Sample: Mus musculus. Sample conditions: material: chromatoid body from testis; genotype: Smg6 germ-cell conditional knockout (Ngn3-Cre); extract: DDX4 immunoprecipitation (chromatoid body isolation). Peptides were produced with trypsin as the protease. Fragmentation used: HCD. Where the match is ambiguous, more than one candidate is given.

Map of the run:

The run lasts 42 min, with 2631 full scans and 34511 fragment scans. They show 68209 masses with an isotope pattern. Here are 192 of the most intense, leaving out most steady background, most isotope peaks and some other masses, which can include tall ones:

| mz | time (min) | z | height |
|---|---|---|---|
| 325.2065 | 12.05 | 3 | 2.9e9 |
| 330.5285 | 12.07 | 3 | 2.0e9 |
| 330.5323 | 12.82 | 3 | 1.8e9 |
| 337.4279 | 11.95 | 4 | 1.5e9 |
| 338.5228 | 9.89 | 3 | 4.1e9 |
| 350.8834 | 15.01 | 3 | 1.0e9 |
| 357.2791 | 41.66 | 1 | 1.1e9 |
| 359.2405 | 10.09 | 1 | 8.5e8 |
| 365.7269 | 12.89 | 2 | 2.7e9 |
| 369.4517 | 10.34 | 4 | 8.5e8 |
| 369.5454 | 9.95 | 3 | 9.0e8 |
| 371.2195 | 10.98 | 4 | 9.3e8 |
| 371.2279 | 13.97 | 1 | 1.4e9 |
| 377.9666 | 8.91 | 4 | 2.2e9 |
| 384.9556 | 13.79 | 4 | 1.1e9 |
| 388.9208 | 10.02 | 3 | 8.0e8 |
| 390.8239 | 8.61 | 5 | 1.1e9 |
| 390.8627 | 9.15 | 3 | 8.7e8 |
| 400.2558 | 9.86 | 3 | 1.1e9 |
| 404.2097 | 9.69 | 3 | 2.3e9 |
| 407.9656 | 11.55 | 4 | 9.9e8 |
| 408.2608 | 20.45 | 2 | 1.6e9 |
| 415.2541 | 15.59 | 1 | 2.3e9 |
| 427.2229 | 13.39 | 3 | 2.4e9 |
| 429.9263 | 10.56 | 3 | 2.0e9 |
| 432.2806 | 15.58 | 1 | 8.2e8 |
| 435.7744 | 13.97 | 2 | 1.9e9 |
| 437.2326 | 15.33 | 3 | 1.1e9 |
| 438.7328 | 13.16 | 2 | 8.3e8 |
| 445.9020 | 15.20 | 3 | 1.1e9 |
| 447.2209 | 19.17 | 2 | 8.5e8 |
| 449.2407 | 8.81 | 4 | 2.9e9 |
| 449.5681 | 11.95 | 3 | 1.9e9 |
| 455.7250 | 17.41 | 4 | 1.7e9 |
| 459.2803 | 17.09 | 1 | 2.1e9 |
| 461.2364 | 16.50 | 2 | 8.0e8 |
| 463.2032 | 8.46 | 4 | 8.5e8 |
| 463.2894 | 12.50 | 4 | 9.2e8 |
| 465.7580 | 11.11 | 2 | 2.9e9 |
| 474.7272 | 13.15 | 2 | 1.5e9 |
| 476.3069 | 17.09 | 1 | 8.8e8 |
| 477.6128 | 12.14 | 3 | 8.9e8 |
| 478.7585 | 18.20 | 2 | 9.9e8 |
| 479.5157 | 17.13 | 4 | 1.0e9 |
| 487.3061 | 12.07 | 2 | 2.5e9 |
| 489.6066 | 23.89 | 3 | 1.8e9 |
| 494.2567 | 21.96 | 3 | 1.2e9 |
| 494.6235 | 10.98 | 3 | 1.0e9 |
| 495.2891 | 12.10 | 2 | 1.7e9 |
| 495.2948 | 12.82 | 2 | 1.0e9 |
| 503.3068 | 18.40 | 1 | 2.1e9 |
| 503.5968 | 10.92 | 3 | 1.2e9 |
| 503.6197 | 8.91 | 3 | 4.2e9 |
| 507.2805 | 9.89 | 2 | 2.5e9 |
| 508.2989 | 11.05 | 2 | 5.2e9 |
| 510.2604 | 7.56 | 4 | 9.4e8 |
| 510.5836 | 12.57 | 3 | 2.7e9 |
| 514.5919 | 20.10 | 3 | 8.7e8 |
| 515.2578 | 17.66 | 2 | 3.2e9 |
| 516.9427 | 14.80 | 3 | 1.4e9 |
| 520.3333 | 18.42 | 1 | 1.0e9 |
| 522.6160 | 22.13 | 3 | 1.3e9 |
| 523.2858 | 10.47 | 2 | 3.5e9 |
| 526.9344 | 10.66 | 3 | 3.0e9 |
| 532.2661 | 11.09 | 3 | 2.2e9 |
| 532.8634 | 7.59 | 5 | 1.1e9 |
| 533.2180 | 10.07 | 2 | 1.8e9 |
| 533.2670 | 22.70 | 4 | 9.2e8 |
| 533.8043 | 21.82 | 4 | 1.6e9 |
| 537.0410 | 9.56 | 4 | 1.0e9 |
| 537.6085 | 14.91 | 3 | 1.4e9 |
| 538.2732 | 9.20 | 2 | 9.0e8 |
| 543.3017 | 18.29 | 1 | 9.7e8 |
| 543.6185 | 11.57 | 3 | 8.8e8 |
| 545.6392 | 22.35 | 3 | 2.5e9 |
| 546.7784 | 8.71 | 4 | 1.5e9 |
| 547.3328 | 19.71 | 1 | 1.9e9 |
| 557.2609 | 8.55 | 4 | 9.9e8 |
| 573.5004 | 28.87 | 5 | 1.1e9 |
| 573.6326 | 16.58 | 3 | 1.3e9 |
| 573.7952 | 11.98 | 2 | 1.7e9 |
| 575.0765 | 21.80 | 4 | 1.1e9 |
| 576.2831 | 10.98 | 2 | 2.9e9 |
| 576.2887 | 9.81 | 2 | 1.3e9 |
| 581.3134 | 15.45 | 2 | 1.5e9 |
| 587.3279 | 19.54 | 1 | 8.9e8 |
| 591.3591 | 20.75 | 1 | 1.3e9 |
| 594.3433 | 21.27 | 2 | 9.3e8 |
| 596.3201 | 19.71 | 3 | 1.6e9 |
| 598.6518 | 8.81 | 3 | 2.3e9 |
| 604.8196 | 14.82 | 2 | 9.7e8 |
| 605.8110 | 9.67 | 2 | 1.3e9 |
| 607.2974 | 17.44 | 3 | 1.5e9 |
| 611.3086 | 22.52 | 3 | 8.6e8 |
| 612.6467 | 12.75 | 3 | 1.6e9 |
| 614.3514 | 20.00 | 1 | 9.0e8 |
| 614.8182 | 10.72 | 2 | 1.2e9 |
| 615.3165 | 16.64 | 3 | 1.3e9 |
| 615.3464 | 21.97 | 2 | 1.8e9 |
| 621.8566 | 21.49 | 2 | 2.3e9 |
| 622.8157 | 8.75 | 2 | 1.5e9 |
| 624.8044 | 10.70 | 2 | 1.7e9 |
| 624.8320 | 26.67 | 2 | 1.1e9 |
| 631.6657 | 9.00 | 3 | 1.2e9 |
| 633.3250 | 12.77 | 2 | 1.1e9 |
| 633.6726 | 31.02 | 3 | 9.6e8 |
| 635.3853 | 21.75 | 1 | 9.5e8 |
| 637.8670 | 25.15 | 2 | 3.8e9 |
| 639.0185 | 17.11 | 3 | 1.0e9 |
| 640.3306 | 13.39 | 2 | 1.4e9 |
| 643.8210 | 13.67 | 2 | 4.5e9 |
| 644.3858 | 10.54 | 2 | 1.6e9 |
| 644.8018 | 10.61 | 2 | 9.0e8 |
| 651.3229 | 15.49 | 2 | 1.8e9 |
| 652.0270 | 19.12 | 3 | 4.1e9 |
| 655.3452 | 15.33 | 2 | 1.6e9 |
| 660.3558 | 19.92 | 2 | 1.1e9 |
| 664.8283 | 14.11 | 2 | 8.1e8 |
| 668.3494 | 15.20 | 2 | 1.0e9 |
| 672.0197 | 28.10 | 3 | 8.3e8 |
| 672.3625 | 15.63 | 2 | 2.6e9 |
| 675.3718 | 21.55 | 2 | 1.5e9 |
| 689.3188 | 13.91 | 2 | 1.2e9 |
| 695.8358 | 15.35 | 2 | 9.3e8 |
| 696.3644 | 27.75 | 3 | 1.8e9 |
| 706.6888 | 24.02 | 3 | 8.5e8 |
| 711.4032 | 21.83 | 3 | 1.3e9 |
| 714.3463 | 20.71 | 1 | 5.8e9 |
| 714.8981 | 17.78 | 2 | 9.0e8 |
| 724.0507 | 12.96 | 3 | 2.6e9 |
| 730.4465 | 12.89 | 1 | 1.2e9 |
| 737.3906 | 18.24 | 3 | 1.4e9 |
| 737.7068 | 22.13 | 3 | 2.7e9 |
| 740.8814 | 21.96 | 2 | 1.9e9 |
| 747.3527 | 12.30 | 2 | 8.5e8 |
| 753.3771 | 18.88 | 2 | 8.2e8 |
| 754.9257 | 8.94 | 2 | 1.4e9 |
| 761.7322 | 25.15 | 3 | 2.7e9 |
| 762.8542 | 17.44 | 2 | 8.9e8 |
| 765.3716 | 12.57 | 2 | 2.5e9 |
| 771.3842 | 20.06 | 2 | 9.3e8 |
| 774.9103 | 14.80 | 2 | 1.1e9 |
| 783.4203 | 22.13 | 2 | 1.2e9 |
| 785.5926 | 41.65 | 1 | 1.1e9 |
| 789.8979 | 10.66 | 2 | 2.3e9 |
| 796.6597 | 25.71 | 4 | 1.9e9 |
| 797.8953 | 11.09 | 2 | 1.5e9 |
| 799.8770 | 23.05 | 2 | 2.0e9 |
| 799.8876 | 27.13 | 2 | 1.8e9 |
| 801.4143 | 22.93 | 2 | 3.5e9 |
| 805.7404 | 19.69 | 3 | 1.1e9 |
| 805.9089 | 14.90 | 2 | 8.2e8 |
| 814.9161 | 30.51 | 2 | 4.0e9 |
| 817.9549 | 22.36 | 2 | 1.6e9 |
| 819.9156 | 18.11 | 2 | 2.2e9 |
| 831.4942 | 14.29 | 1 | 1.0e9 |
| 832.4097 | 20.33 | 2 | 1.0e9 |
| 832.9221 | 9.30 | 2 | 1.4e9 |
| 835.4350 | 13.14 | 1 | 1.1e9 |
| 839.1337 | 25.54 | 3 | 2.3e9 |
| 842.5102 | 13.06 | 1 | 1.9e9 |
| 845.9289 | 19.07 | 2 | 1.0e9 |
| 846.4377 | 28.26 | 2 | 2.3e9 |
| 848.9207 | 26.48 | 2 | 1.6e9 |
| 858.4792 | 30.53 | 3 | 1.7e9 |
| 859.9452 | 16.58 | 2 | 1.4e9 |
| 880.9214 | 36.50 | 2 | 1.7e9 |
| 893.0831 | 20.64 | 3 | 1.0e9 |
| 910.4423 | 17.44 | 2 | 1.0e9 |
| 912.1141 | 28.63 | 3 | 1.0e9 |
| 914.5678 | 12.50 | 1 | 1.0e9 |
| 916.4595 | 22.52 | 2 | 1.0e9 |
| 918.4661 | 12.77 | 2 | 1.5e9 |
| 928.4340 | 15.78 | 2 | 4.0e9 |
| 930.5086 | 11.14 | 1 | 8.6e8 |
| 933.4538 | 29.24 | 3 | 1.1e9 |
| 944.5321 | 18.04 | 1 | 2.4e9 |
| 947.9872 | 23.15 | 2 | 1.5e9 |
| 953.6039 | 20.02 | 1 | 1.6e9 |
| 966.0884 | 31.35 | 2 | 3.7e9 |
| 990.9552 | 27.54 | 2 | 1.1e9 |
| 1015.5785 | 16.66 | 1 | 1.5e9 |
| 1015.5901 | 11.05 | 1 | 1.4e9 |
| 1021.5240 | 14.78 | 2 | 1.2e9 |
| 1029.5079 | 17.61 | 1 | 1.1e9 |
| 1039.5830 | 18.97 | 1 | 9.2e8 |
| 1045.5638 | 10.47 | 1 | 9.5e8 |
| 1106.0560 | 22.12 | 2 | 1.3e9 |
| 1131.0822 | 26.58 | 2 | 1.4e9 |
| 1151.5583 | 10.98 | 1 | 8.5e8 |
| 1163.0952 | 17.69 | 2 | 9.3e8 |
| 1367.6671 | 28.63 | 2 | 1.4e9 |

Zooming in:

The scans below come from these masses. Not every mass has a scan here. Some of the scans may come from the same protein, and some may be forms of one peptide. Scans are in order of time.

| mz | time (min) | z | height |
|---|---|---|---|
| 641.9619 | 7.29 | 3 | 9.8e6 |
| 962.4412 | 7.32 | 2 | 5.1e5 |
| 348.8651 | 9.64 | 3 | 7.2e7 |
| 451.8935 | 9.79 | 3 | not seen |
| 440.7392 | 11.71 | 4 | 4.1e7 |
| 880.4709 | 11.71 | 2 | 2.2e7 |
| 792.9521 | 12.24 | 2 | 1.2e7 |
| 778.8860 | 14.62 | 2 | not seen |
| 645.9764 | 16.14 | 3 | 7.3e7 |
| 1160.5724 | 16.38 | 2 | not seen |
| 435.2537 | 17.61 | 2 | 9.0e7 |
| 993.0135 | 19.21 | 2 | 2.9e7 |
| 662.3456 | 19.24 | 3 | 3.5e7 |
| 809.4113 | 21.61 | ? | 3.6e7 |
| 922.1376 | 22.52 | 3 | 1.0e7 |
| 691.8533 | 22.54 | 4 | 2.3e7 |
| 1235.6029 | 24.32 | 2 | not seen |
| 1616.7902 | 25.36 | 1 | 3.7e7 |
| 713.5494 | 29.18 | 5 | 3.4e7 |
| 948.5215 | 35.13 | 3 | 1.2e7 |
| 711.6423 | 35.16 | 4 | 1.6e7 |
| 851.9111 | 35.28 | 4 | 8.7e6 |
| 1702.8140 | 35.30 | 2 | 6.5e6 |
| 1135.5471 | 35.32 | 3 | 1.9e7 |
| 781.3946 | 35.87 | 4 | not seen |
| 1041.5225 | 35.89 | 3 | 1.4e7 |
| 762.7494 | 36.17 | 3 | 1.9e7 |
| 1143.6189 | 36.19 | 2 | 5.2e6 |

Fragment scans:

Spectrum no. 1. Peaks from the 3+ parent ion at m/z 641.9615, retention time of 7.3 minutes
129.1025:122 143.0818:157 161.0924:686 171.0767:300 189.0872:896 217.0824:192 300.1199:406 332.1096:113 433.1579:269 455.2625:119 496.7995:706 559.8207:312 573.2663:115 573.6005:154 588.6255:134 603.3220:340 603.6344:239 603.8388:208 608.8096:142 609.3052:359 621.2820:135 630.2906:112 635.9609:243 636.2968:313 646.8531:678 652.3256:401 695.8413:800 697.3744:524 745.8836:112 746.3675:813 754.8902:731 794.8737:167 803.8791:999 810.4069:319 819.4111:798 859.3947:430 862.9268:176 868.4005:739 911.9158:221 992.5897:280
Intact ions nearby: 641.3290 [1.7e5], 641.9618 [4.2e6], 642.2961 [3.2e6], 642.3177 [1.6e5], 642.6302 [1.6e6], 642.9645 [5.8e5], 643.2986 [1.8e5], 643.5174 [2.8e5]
Leading candidate: TSEDTSSGS[+79.9663]PPKKSPGGPK
Match confidence: 95%
From: Apoptosis inhibitor 5 (Api5, O35841)
Interpreted peaks: y1-H2O 129.10; a2 161.09; b2-H2O 171.08; b2 189.09; int SE 217.08; b3-H2O 300.12; int SED 332.11; b4 433.16; y5 455.26; y10(2+) 496.80; y12-H3PO4(2+) 559.82; y12(2+) 608.81; precursor-H3PO4(3+) 609.31; precursor-H2O(3+) 635.96; precursor-H2O(3+)+i 636.30; y14-H3PO4(2+) 646.85; y13(2+) 652.33; y14(2+) 695.84; y15-H3PO4(2+) 697.37; y15(2+) 746.37; y16-H3PO4(2+) 754.89; y16-H2O(2+) 794.87; y16(2+) 803.88; y17-H3PO4(2+) 819.41; y17-H2O(2+) 859.39; y18-H3PO4(2+) 862.93; y17(2+) 868.40; y18(2+) 911.92; y10 992.59

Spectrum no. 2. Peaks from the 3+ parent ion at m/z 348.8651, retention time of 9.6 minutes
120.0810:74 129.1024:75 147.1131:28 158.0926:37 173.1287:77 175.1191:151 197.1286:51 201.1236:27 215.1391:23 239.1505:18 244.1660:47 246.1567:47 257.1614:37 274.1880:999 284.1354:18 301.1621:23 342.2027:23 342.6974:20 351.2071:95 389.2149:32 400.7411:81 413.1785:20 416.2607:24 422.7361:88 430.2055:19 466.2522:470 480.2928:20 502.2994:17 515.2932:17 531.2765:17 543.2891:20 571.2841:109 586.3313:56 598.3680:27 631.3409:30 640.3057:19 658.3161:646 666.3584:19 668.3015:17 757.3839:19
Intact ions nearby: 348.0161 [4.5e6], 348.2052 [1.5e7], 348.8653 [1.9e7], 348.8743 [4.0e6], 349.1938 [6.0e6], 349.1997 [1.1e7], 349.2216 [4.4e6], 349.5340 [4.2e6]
Leading candidate: LSGREIDVR
Match confidence: 50%
Close rivals: ISGREIDVR, 50%
From: Heterogeneous nuclear ribonucleoprotein M (Hnrnpm, Q9D0E1) (or a close relative)
Interpreted peaks for the leading candidate: y1-NH3 158.09; a2 173.13; y1 175.12; b2 201.12; y2-NH3 257.16; y2 274.19; int SGR 301.16; y3 389.21; y7(2+) 422.74; int SGRE 430.21; y8(2+) 466.25; y4 502.30; a5 515.29; b5 543.29; y5 631.34

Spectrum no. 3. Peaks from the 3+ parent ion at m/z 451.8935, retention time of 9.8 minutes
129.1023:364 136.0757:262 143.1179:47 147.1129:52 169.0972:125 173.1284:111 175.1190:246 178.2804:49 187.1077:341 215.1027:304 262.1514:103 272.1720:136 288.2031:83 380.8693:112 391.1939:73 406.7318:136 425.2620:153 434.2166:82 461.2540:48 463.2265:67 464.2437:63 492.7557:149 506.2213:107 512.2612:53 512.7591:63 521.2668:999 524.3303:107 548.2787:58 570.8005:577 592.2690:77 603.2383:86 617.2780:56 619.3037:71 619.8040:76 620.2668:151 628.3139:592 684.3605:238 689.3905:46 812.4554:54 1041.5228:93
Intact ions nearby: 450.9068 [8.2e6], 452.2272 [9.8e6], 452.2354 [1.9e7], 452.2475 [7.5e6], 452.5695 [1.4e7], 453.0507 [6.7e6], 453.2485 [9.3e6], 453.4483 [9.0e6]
Leading candidate: VKLETYNDESR
Match confidence: 99%
From: Replication protein A 70 kDa DNA-binding subunit (Rpa1, Q8VEE4)
Interpreted peaks: immonium Y 136.08; y1 175.12; y2 262.15; y3 391.19; y4 506.22; y5-NH3 603.24; y5 620.27
Likely also present: VDVGGDKC[+57.0215]VHLR (3+, m/z 452.24): b2 215.10; y2 288.20; y3 425.26; y4 524.33; y5 684.36; y6 812.46; y9 1041.52

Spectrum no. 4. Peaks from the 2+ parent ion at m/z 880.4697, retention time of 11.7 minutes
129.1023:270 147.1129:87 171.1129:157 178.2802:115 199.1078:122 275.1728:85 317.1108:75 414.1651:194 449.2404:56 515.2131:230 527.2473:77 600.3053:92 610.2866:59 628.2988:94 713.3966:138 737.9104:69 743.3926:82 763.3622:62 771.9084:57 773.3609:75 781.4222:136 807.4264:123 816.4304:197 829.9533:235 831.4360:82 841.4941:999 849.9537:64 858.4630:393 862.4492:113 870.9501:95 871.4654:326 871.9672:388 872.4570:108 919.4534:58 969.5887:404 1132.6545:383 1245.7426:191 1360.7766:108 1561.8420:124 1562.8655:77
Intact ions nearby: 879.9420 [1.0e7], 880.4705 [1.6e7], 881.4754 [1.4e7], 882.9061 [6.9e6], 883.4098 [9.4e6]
Leading candidate: TPSNDLYKPLRAEGAK
Match confidence: 99%
From: Programmed cell death 6-interacting protein (Pdcd6ip, Q9WU78)
Interpreted peaks: y1-H2O 129.10; y1 147.11; a2 171.11; b2 199.11; y3 275.17; int SND 317.11; int PSND 414.17; b5 515.21; int PSNDL 527.25; a6 600.31; b6-H2O 610.29; b6 628.30; y13(2+) 737.91; b13(2+) 743.39; b14(2+) 771.91; b7-H2O 773.36; y14(2+) 781.42; b15(2+) 807.43; y15(2+) 829.95; y8 841.49; precursor-H2O(2+) 871.47; precursor-NH3(2+) 871.97; b8 919.45; y9 969.59; y10 1132.65; y11 1245.74; y12 1360.78; y14 1561.84

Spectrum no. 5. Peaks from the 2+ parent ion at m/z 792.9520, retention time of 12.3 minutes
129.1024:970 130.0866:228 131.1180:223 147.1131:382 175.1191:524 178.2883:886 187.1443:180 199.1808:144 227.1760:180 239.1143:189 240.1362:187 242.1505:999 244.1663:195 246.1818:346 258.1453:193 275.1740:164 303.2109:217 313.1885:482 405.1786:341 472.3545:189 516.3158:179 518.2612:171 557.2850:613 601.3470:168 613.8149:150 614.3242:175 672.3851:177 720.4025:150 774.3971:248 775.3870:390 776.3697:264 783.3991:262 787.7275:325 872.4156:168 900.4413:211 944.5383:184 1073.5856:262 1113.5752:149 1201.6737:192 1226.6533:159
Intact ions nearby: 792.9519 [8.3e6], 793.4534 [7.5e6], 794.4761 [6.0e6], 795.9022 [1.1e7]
Leading candidate: LQAAKEQTQDLIVK
Match confidence: 99%
From: Conserved oligomeric Golgi complex subunit 6 (Cog6, Q8R3I3)
Interpreted peaks: y1-H2O 129.10; y1-NH3 130.09; y1 147.11; b2 242.15; y2 246.18; b3 313.19; y4 472.35; b10(2+) 557.29; y10(2+) 601.35; b11(2+) 613.81; y12(2+) 672.39; y8 944.54; y9 1073.59; b10 1113.58; y10 1201.67; b11 1226.65

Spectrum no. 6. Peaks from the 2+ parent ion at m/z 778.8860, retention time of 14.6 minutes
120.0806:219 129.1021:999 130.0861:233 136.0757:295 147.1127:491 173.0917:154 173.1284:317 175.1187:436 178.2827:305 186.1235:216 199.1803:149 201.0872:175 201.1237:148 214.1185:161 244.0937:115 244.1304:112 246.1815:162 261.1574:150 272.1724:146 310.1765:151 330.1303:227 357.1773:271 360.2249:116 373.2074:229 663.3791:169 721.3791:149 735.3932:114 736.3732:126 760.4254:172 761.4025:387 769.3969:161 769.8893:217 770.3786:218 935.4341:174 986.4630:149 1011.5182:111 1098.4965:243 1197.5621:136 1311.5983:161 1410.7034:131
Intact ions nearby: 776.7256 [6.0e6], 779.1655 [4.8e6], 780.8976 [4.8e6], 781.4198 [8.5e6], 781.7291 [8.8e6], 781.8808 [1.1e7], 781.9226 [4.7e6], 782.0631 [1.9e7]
Leading candidate: NVASRYDEYVNVK
Match confidence: 80%
From: Programmed cell death 6-interacting protein (Pdcd6ip, Q9WU78), if the peptide is right
Interpreted peaks: y1-H2O 129.10; y1-NH3 130.09; immonium Y 136.08; y1 147.11; a2 186.12; b2 214.12; y2 246.18; y3 360.22; precursor-H2O(2+) 769.89; precursor-NH3(2+) 770.38; b8 935.43; b9 1098.50; b10 1197.56; b11 1311.60

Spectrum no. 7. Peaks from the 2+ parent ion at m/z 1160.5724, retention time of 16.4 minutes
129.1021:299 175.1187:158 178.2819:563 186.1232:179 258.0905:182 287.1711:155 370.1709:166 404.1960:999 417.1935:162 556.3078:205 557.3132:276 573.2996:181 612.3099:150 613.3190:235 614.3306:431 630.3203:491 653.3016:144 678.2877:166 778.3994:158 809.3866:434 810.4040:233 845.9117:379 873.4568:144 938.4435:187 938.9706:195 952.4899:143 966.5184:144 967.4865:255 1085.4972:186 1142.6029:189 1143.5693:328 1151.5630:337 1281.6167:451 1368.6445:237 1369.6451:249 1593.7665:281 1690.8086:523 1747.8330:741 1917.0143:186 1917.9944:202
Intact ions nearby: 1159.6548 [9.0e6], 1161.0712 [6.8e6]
Leading candidate: GQTTGKGPPQSPVFEGVYNNSR
Match confidence: 90%
From: Ataxin-2-like protein (Atxn2l, Q7TQH0)
Interpreted peaks: y1 175.12; int GK 186.12; int TGK 287.17; b4-H2O 370.17; b6 573.30; b7-H2O 612.31; b7 630.32; y5 653.30; y7 809.39; y15(2+) 845.91; y8 938.44; b10 952.49; y9 1085.50; precursor-H2O(2+) 1151.56; y11 1281.62; y12 1368.64; y12+i 1369.65; y14 1593.77; y15 1690.81; y16 1747.83

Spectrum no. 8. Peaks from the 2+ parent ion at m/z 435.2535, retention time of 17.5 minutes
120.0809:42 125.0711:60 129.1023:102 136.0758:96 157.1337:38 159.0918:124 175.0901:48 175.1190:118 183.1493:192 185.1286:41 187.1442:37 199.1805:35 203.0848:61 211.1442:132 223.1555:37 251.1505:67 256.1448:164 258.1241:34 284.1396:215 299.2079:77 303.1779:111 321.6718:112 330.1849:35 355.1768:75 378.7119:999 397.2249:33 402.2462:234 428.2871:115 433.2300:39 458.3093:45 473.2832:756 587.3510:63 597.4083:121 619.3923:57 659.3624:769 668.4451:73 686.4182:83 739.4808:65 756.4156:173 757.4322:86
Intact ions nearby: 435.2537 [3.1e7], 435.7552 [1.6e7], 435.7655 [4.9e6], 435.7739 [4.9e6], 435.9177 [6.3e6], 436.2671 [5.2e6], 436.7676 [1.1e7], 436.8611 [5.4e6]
Leading candidate: LPWAVAGR
Match confidence: 99%
From: Saccharopine dehydrogenase-like oxidoreductase (Sccpdh, Q8R127)
Interpreted peaks: immonium W 159.09; y1 175.12; a2 183.15; b2 211.14; int PW-CO 256.14; int WA 258.12; int PW 284.14; y3 303.18; y6-NH3(2+) 321.67; y6(2+) 330.18; int PWA 355.18; y7(2+) 378.71; b3 397.22; y4 402.25; y5 473.28; y6 659.36; y7 756.42

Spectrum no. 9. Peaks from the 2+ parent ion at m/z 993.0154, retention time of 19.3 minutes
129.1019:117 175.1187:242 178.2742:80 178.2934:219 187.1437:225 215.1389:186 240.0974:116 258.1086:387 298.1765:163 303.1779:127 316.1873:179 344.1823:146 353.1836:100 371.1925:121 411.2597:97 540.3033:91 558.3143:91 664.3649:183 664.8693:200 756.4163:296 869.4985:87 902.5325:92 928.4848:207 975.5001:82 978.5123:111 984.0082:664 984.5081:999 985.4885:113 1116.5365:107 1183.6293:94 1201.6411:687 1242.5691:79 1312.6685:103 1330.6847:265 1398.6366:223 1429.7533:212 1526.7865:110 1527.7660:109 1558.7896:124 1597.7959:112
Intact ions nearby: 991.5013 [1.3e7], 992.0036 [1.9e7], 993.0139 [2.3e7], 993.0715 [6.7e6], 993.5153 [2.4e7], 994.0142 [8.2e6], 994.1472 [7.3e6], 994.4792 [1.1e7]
Relative to scan 8, this peptide measures about 1115.52 Da heavier. The peaks in common include that scan's y1, y3 and y7.
Leading candidate: EQIASEQSSRLPWAVAGR
Match confidence: 90%
From: Saccharopine dehydrogenase-like oxidoreductase (Sccpdh, Q8R127)
Interpreted peaks: y1 175.12; b2-H2O 240.10; b2 258.11; y3 303.18; b3-H2O 353.18; b3 371.19; y12(2+) 664.36; y12(2+)+i 664.87; y7 756.42; y8 869.50; y17(2+) 928.48; precursor-H2O(2+) 984.01; precursor-NH3(2+) 984.51; b10 1116.54; y15-NH3 1597.80

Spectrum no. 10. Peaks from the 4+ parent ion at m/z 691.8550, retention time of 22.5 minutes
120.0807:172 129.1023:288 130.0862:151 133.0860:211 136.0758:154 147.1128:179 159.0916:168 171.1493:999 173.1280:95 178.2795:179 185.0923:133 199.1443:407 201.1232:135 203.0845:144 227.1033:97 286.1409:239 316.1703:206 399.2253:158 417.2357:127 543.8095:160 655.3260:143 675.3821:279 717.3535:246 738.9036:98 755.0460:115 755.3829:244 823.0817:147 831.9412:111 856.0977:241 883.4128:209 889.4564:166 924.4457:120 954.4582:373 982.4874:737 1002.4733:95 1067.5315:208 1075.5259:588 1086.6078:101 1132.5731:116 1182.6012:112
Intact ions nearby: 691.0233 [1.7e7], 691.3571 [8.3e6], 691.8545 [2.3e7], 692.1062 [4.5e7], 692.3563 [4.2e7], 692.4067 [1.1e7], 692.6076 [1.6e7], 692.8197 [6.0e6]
Leading candidate: VVTTTLWGEDADKFDGSRQPVMAIK
Match confidence: 90%
From: Replication protein A 70 kDa DNA-binding subunit (Rpa1, Q8VEE4)
Interpreted peaks: immonium F 120.08; y1-H2O 129.10; y1-NH3 130.09; y1 147.11; immonium W 159.09; a2 171.15; int VT-CO 173.13; b2 199.14; int VT 201.12; int MA 203.08; int MAI 316.17; int TTTL 417.24; y10(2+) 543.81; y18(3+) 655.33; y19(3+) 717.35; y13(2+) 738.90; y20(3+) 755.05; y20(3+)+i 755.38; y15(2+) 831.94; y23(3+) 856.10; y16(2+) 889.46; y18(2+) 982.49; y19(2+) 1075.53; y10 1086.61; y21(2+) 1182.60

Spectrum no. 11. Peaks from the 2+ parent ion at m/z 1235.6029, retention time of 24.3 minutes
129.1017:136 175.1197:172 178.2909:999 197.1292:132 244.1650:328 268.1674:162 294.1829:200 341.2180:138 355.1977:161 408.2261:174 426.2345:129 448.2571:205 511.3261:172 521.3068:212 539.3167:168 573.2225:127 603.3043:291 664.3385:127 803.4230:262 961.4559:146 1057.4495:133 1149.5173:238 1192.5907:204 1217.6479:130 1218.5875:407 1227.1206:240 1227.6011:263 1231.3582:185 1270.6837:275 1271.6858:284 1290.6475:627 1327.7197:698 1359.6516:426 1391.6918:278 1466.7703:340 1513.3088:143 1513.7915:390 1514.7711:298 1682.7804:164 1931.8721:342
Leading candidate: VGAPTIPDSC[+57.0215]LPLGMSQEDNQLK
Match confidence: 60%
From: Polyribonucleotide 5'-hydroxyl-kinase Clp1 (Clp1, Q99LI9), if the peptide is right
Interpreted peaks: a2 129.10; b5-H2O 408.23; b5 426.23; a6 511.33; b6-H2O 521.31; b6 539.32; y8 961.46; y10 1149.52; y12 1359.65; y17 1931.87

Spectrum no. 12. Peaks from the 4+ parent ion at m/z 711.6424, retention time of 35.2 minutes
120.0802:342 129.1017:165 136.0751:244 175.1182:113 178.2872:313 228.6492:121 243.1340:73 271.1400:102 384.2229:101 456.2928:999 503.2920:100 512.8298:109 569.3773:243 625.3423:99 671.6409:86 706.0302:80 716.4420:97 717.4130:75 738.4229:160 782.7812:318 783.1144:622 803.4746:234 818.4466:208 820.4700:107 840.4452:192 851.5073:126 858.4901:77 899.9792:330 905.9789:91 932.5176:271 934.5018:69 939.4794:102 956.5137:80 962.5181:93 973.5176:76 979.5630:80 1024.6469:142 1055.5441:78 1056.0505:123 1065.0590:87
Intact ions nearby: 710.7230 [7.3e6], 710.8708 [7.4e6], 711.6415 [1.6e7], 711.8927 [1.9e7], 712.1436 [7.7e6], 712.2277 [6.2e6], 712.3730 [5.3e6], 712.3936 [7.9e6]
Leading candidate: LAFHGVLLQGLEDKNYIESFLPALR
Match confidence: 99%
From: Selenocysteine-specific elongation factor (Eefsec, Q9JHW4)
Interpreted peaks: immonium F 120.08; immonium Y 136.08; y1 175.12; y4(2+) 228.65; int LE 243.13; y4 456.29; y5 569.38; b6 625.34; y6 716.44; b7 738.42; y7 803.47; b15(2+) 818.45; b8 851.51; b16(2+) 899.98; y8 932.52; b17(2+) 956.51; b9 979.56; b19-H2O(2+) 1055.54; b19-NH3(2+) 1056.05

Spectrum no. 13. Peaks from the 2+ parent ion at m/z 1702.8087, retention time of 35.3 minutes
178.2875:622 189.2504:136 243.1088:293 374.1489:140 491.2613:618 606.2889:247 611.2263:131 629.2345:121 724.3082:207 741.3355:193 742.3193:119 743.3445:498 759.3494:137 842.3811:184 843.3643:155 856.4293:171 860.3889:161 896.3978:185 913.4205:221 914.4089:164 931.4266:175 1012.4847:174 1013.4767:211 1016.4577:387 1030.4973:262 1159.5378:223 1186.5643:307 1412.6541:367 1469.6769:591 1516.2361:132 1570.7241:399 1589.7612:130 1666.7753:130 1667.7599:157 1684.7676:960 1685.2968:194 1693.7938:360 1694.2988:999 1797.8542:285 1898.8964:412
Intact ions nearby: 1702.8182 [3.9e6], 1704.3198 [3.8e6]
Leading candidate: NQMNGTLTAVESFLTINTGPEGLC[+57.0215]IHDGTWK
Match confidence: 90%
From: Saccharopine dehydrogenase-like oxidoreductase (Sccpdh, Q8R127)
Interpreted peaks: b2 243.11; b3 374.15; y4 491.26; y5 606.29; b6-NH3 629.23; b7-H2O 741.34; b7-NH3 742.32; y6 743.34; b7 759.35; b8-H2O 842.38; b8-NH3 843.36; y7 856.43; b8 860.39; b9-H2O 913.42; b9-NH3 914.41; b9 931.43; b10-H2O 1012.48; b10-NH3 1013.48; y8 1016.46; b10 1030.50; b11 1159.54; y10 1186.56; y12 1412.65; y13 1469.68; y28(2+) 1516.24; y14 1570.72; b15-H2O 1589.76; y15-H2O 1666.78; y15-NH3 1667.76; y15 1684.77; precursor-H2O(2+) 1693.79; precursor-NH3(2+) 1694.30; y16 1797.85; y17 1898.90

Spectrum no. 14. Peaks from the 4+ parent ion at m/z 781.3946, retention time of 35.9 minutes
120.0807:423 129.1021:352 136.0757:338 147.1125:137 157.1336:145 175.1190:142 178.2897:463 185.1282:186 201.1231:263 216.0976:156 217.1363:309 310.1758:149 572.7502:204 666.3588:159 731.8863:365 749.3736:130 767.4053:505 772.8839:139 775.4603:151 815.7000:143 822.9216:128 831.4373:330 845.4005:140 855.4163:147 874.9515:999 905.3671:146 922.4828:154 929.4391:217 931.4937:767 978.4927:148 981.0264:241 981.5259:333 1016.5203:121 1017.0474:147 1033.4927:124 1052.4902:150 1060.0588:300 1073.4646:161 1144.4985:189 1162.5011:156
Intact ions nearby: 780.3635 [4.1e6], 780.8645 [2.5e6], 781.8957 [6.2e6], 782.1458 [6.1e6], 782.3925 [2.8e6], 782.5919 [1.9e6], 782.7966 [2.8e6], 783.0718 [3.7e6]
Leading candidate: ALTQESC[+57.0215]DVSAVLSQAMEALQDRPVLYK
Match confidence: 90%
From: Conserved oligomeric Golgi complex subunit 6 (Cog6, Q8R3I3)
Interpreted peaks: y1-H2O 129.10; immonium Y 136.08; y1 147.11; a2 157.13; b2 185.13; int LS 201.12; int SQ 216.10; y2 310.18; y12(2+) 731.89; y13(2+) 767.41; y14-NH3(2+) 822.92; y14(2+) 831.44; y15(2+) 874.95; b8 905.37; y16-H2O(2+) 922.48; y16(2+) 931.49; y17(2+) 981.03; y17(2+)+i 981.53; y19(2+) 1060.06; b10-H2O 1073.46; b11-H2O 1144.50; b11 1162.50

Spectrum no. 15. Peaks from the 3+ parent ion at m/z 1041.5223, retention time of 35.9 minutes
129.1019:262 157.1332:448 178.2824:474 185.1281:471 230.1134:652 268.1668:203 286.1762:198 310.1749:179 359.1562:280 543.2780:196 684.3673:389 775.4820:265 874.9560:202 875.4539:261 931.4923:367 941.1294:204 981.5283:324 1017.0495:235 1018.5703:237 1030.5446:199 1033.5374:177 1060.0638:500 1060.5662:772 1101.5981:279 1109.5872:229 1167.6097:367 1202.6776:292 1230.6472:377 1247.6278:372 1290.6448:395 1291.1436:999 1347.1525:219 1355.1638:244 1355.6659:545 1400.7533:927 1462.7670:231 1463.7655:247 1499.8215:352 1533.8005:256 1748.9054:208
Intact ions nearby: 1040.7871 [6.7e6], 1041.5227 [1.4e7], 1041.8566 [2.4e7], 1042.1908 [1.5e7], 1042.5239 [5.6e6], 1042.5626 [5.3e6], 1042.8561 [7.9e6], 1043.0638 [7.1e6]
Same neutral mass as scan 14, at another charge and at about the same time. Recurring here: that scan's b2, y2, y15(2+), y16(2+) and y19(2+).
Leading candidate: ALTQESC[+57.0215]DVSAVLSQAMEALQDRPVLYK
Match confidence: 99%
From: Conserved oligomeric Golgi complex subunit 6 (Cog6, Q8R3I3)
Interpreted peaks: y1-H2O 129.10; a2 157.13; b2 185.13; b3-H2O 268.17; b3 286.18; y2 310.17; int TQE 359.16; b5 543.28; y6 775.48; y15(2+) 874.96; y15(2+)+i 875.45; y16(2+) 931.49; y8 1018.57; y19(2+) 1060.06; y19(2+)+i 1060.57; y20(2+) 1109.59; y10 1202.68; y23(2+) 1290.64; y23(2+)+i 1291.14; y24(2+) 1355.16; y24(2+)+i 1355.67; y12 1462.77; y12+i 1463.77; y13 1533.80; y15 1748.91

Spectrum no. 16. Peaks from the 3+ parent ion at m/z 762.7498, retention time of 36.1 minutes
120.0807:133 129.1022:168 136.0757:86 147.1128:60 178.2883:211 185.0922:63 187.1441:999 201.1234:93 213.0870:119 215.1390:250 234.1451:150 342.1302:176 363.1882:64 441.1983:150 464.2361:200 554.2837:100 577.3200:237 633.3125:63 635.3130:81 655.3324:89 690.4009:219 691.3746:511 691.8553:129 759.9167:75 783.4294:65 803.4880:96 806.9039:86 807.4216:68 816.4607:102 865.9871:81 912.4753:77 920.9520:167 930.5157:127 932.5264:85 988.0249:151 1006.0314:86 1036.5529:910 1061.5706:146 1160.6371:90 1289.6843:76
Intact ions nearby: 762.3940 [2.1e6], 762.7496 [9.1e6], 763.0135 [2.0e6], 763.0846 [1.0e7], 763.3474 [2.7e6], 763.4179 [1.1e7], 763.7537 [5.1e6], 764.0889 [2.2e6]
Leading candidate: TLPDEVLTKEVEELILTESK
Match confidence: 99%
From: Apoptosis inhibitor 5 (Api5, O35841)
Interpreted peaks: y1-H2O 129.10; y1 147.11; int PD-CO 185.09; a2 187.14; int PD 213.09; b2 215.14; y2 234.15; int PDE 342.13; y3 363.19; int PDEV 441.20; y4 464.24; int PDEVL 554.28; y5 577.32; b6 655.33; y6 690.40; y18(3+) 691.37; y13(2+) 759.92; y7 803.49; y14(2+) 816.46; y15(2+) 865.99; y16(2+) 930.52; y8 932.53; y17(2+) 988.02; y18(2+) 1036.55; y9 1061.57; y10 1160.64; y11 1289.68

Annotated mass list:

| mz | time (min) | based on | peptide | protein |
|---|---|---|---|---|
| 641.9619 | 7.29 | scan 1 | TSEDTSSGS[+79.9663]PPKKSPGGPK | Api5 |
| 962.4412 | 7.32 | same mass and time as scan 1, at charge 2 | TSEDTSSGS[+79.9663]PPKKSPGGPK | Api5 |
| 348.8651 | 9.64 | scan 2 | LSGREIDVR (I or L uncertain) | Hnrnpm (or a close relative) |
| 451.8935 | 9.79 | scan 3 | VKLETYNDESR | Rpa1 |
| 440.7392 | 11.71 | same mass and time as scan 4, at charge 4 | TPSNDLYKPLRAEGAK | Pdcd6ip |
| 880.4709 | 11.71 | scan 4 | TPSNDLYKPLRAEGAK | Pdcd6ip |
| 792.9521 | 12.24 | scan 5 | LQAAKEQTQDLIVK | Cog6 |
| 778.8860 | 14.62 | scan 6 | NVASRYDEYVNVK (uncertain) | Pdcd6ip, if the peptide is right |
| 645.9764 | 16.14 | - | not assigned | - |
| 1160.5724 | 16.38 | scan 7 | GQTTGKGPPQSPVFEGVYNNSR | Atxn2l |
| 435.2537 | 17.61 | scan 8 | LPWAVAGR | Sccpdh |
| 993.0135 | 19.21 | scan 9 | EQIASEQSSRLPWAVAGR | Sccpdh |
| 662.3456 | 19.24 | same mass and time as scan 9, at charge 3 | EQIASEQSSRLPWAVAGR | Sccpdh |
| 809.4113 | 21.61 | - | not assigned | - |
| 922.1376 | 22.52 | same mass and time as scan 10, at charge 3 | VVTTTLWGEDADKFDGSRQPVMAIK | Rpa1 |
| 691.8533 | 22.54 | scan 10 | VVTTTLWGEDADKFDGSRQPVMAIK | Rpa1 |
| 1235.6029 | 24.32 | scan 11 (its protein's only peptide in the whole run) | VGAPTIPDSC[+57.0215]LPLGMSQEDNQLK (uncertain) | Clp1, if the peptide is right (rests on one peptide) |
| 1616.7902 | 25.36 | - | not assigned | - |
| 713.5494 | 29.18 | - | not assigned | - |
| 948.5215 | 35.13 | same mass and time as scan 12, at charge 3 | LAFHGVLLQGLEDKNYIESFLPALR | Eefsec |
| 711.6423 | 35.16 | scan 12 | LAFHGVLLQGLEDKNYIESFLPALR | Eefsec |
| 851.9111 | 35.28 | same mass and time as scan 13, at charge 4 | NQMNGTLTAVESFLTINTGPEGLC[+57.0215]IHDGTWK | Sccpdh |
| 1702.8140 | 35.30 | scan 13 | NQMNGTLTAVESFLTINTGPEGLC[+57.0215]IHDGTWK | Sccpdh |
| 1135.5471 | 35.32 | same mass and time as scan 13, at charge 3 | NQMNGTLTAVESFLTINTGPEGLC[+57.0215]IHDGTWK | Sccpdh |
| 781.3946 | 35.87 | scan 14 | ALTQESC[+57.0215]DVSAVLSQAMEALQDRPVLYK | Cog6 |
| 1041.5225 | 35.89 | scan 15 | ALTQESC[+57.0215]DVSAVLSQAMEALQDRPVLYK | Cog6 |
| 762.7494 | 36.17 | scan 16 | TLPDEVLTKEVEELILTESK | Api5 |
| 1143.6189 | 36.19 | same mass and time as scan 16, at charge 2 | TLPDEVLTKEVEELILTESK | Api5 |

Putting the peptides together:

- Scans 1 and 16: 2 peptides of Apoptosis inhibitor 5 (Api5, O35841). These scans cover residues 161-180 and 456-474 of its 504 residues.
- Scans 3 and 10: 2 peptides of Replication protein A 70 kDa DNA-binding subunit (Rpa1, Q8VEE4). These scans cover residues 364-388 and 585-595 of its 623 residues.
- Scans 5, 14 and 15: 2 peptides of Conserved oligomeric Golgi complex subunit 6 (Cog6, Q8R3I3). These scans cover residues 122-135 and 236-263 of its 657 residues.
- Scans 8, 9 and 13: 3 peptides of Saccharopine dehydrogenase-like oxidoreductase (Sccpdh, Q8R127). These scans cover residues 30-47 and 168-198 of its 429 residues.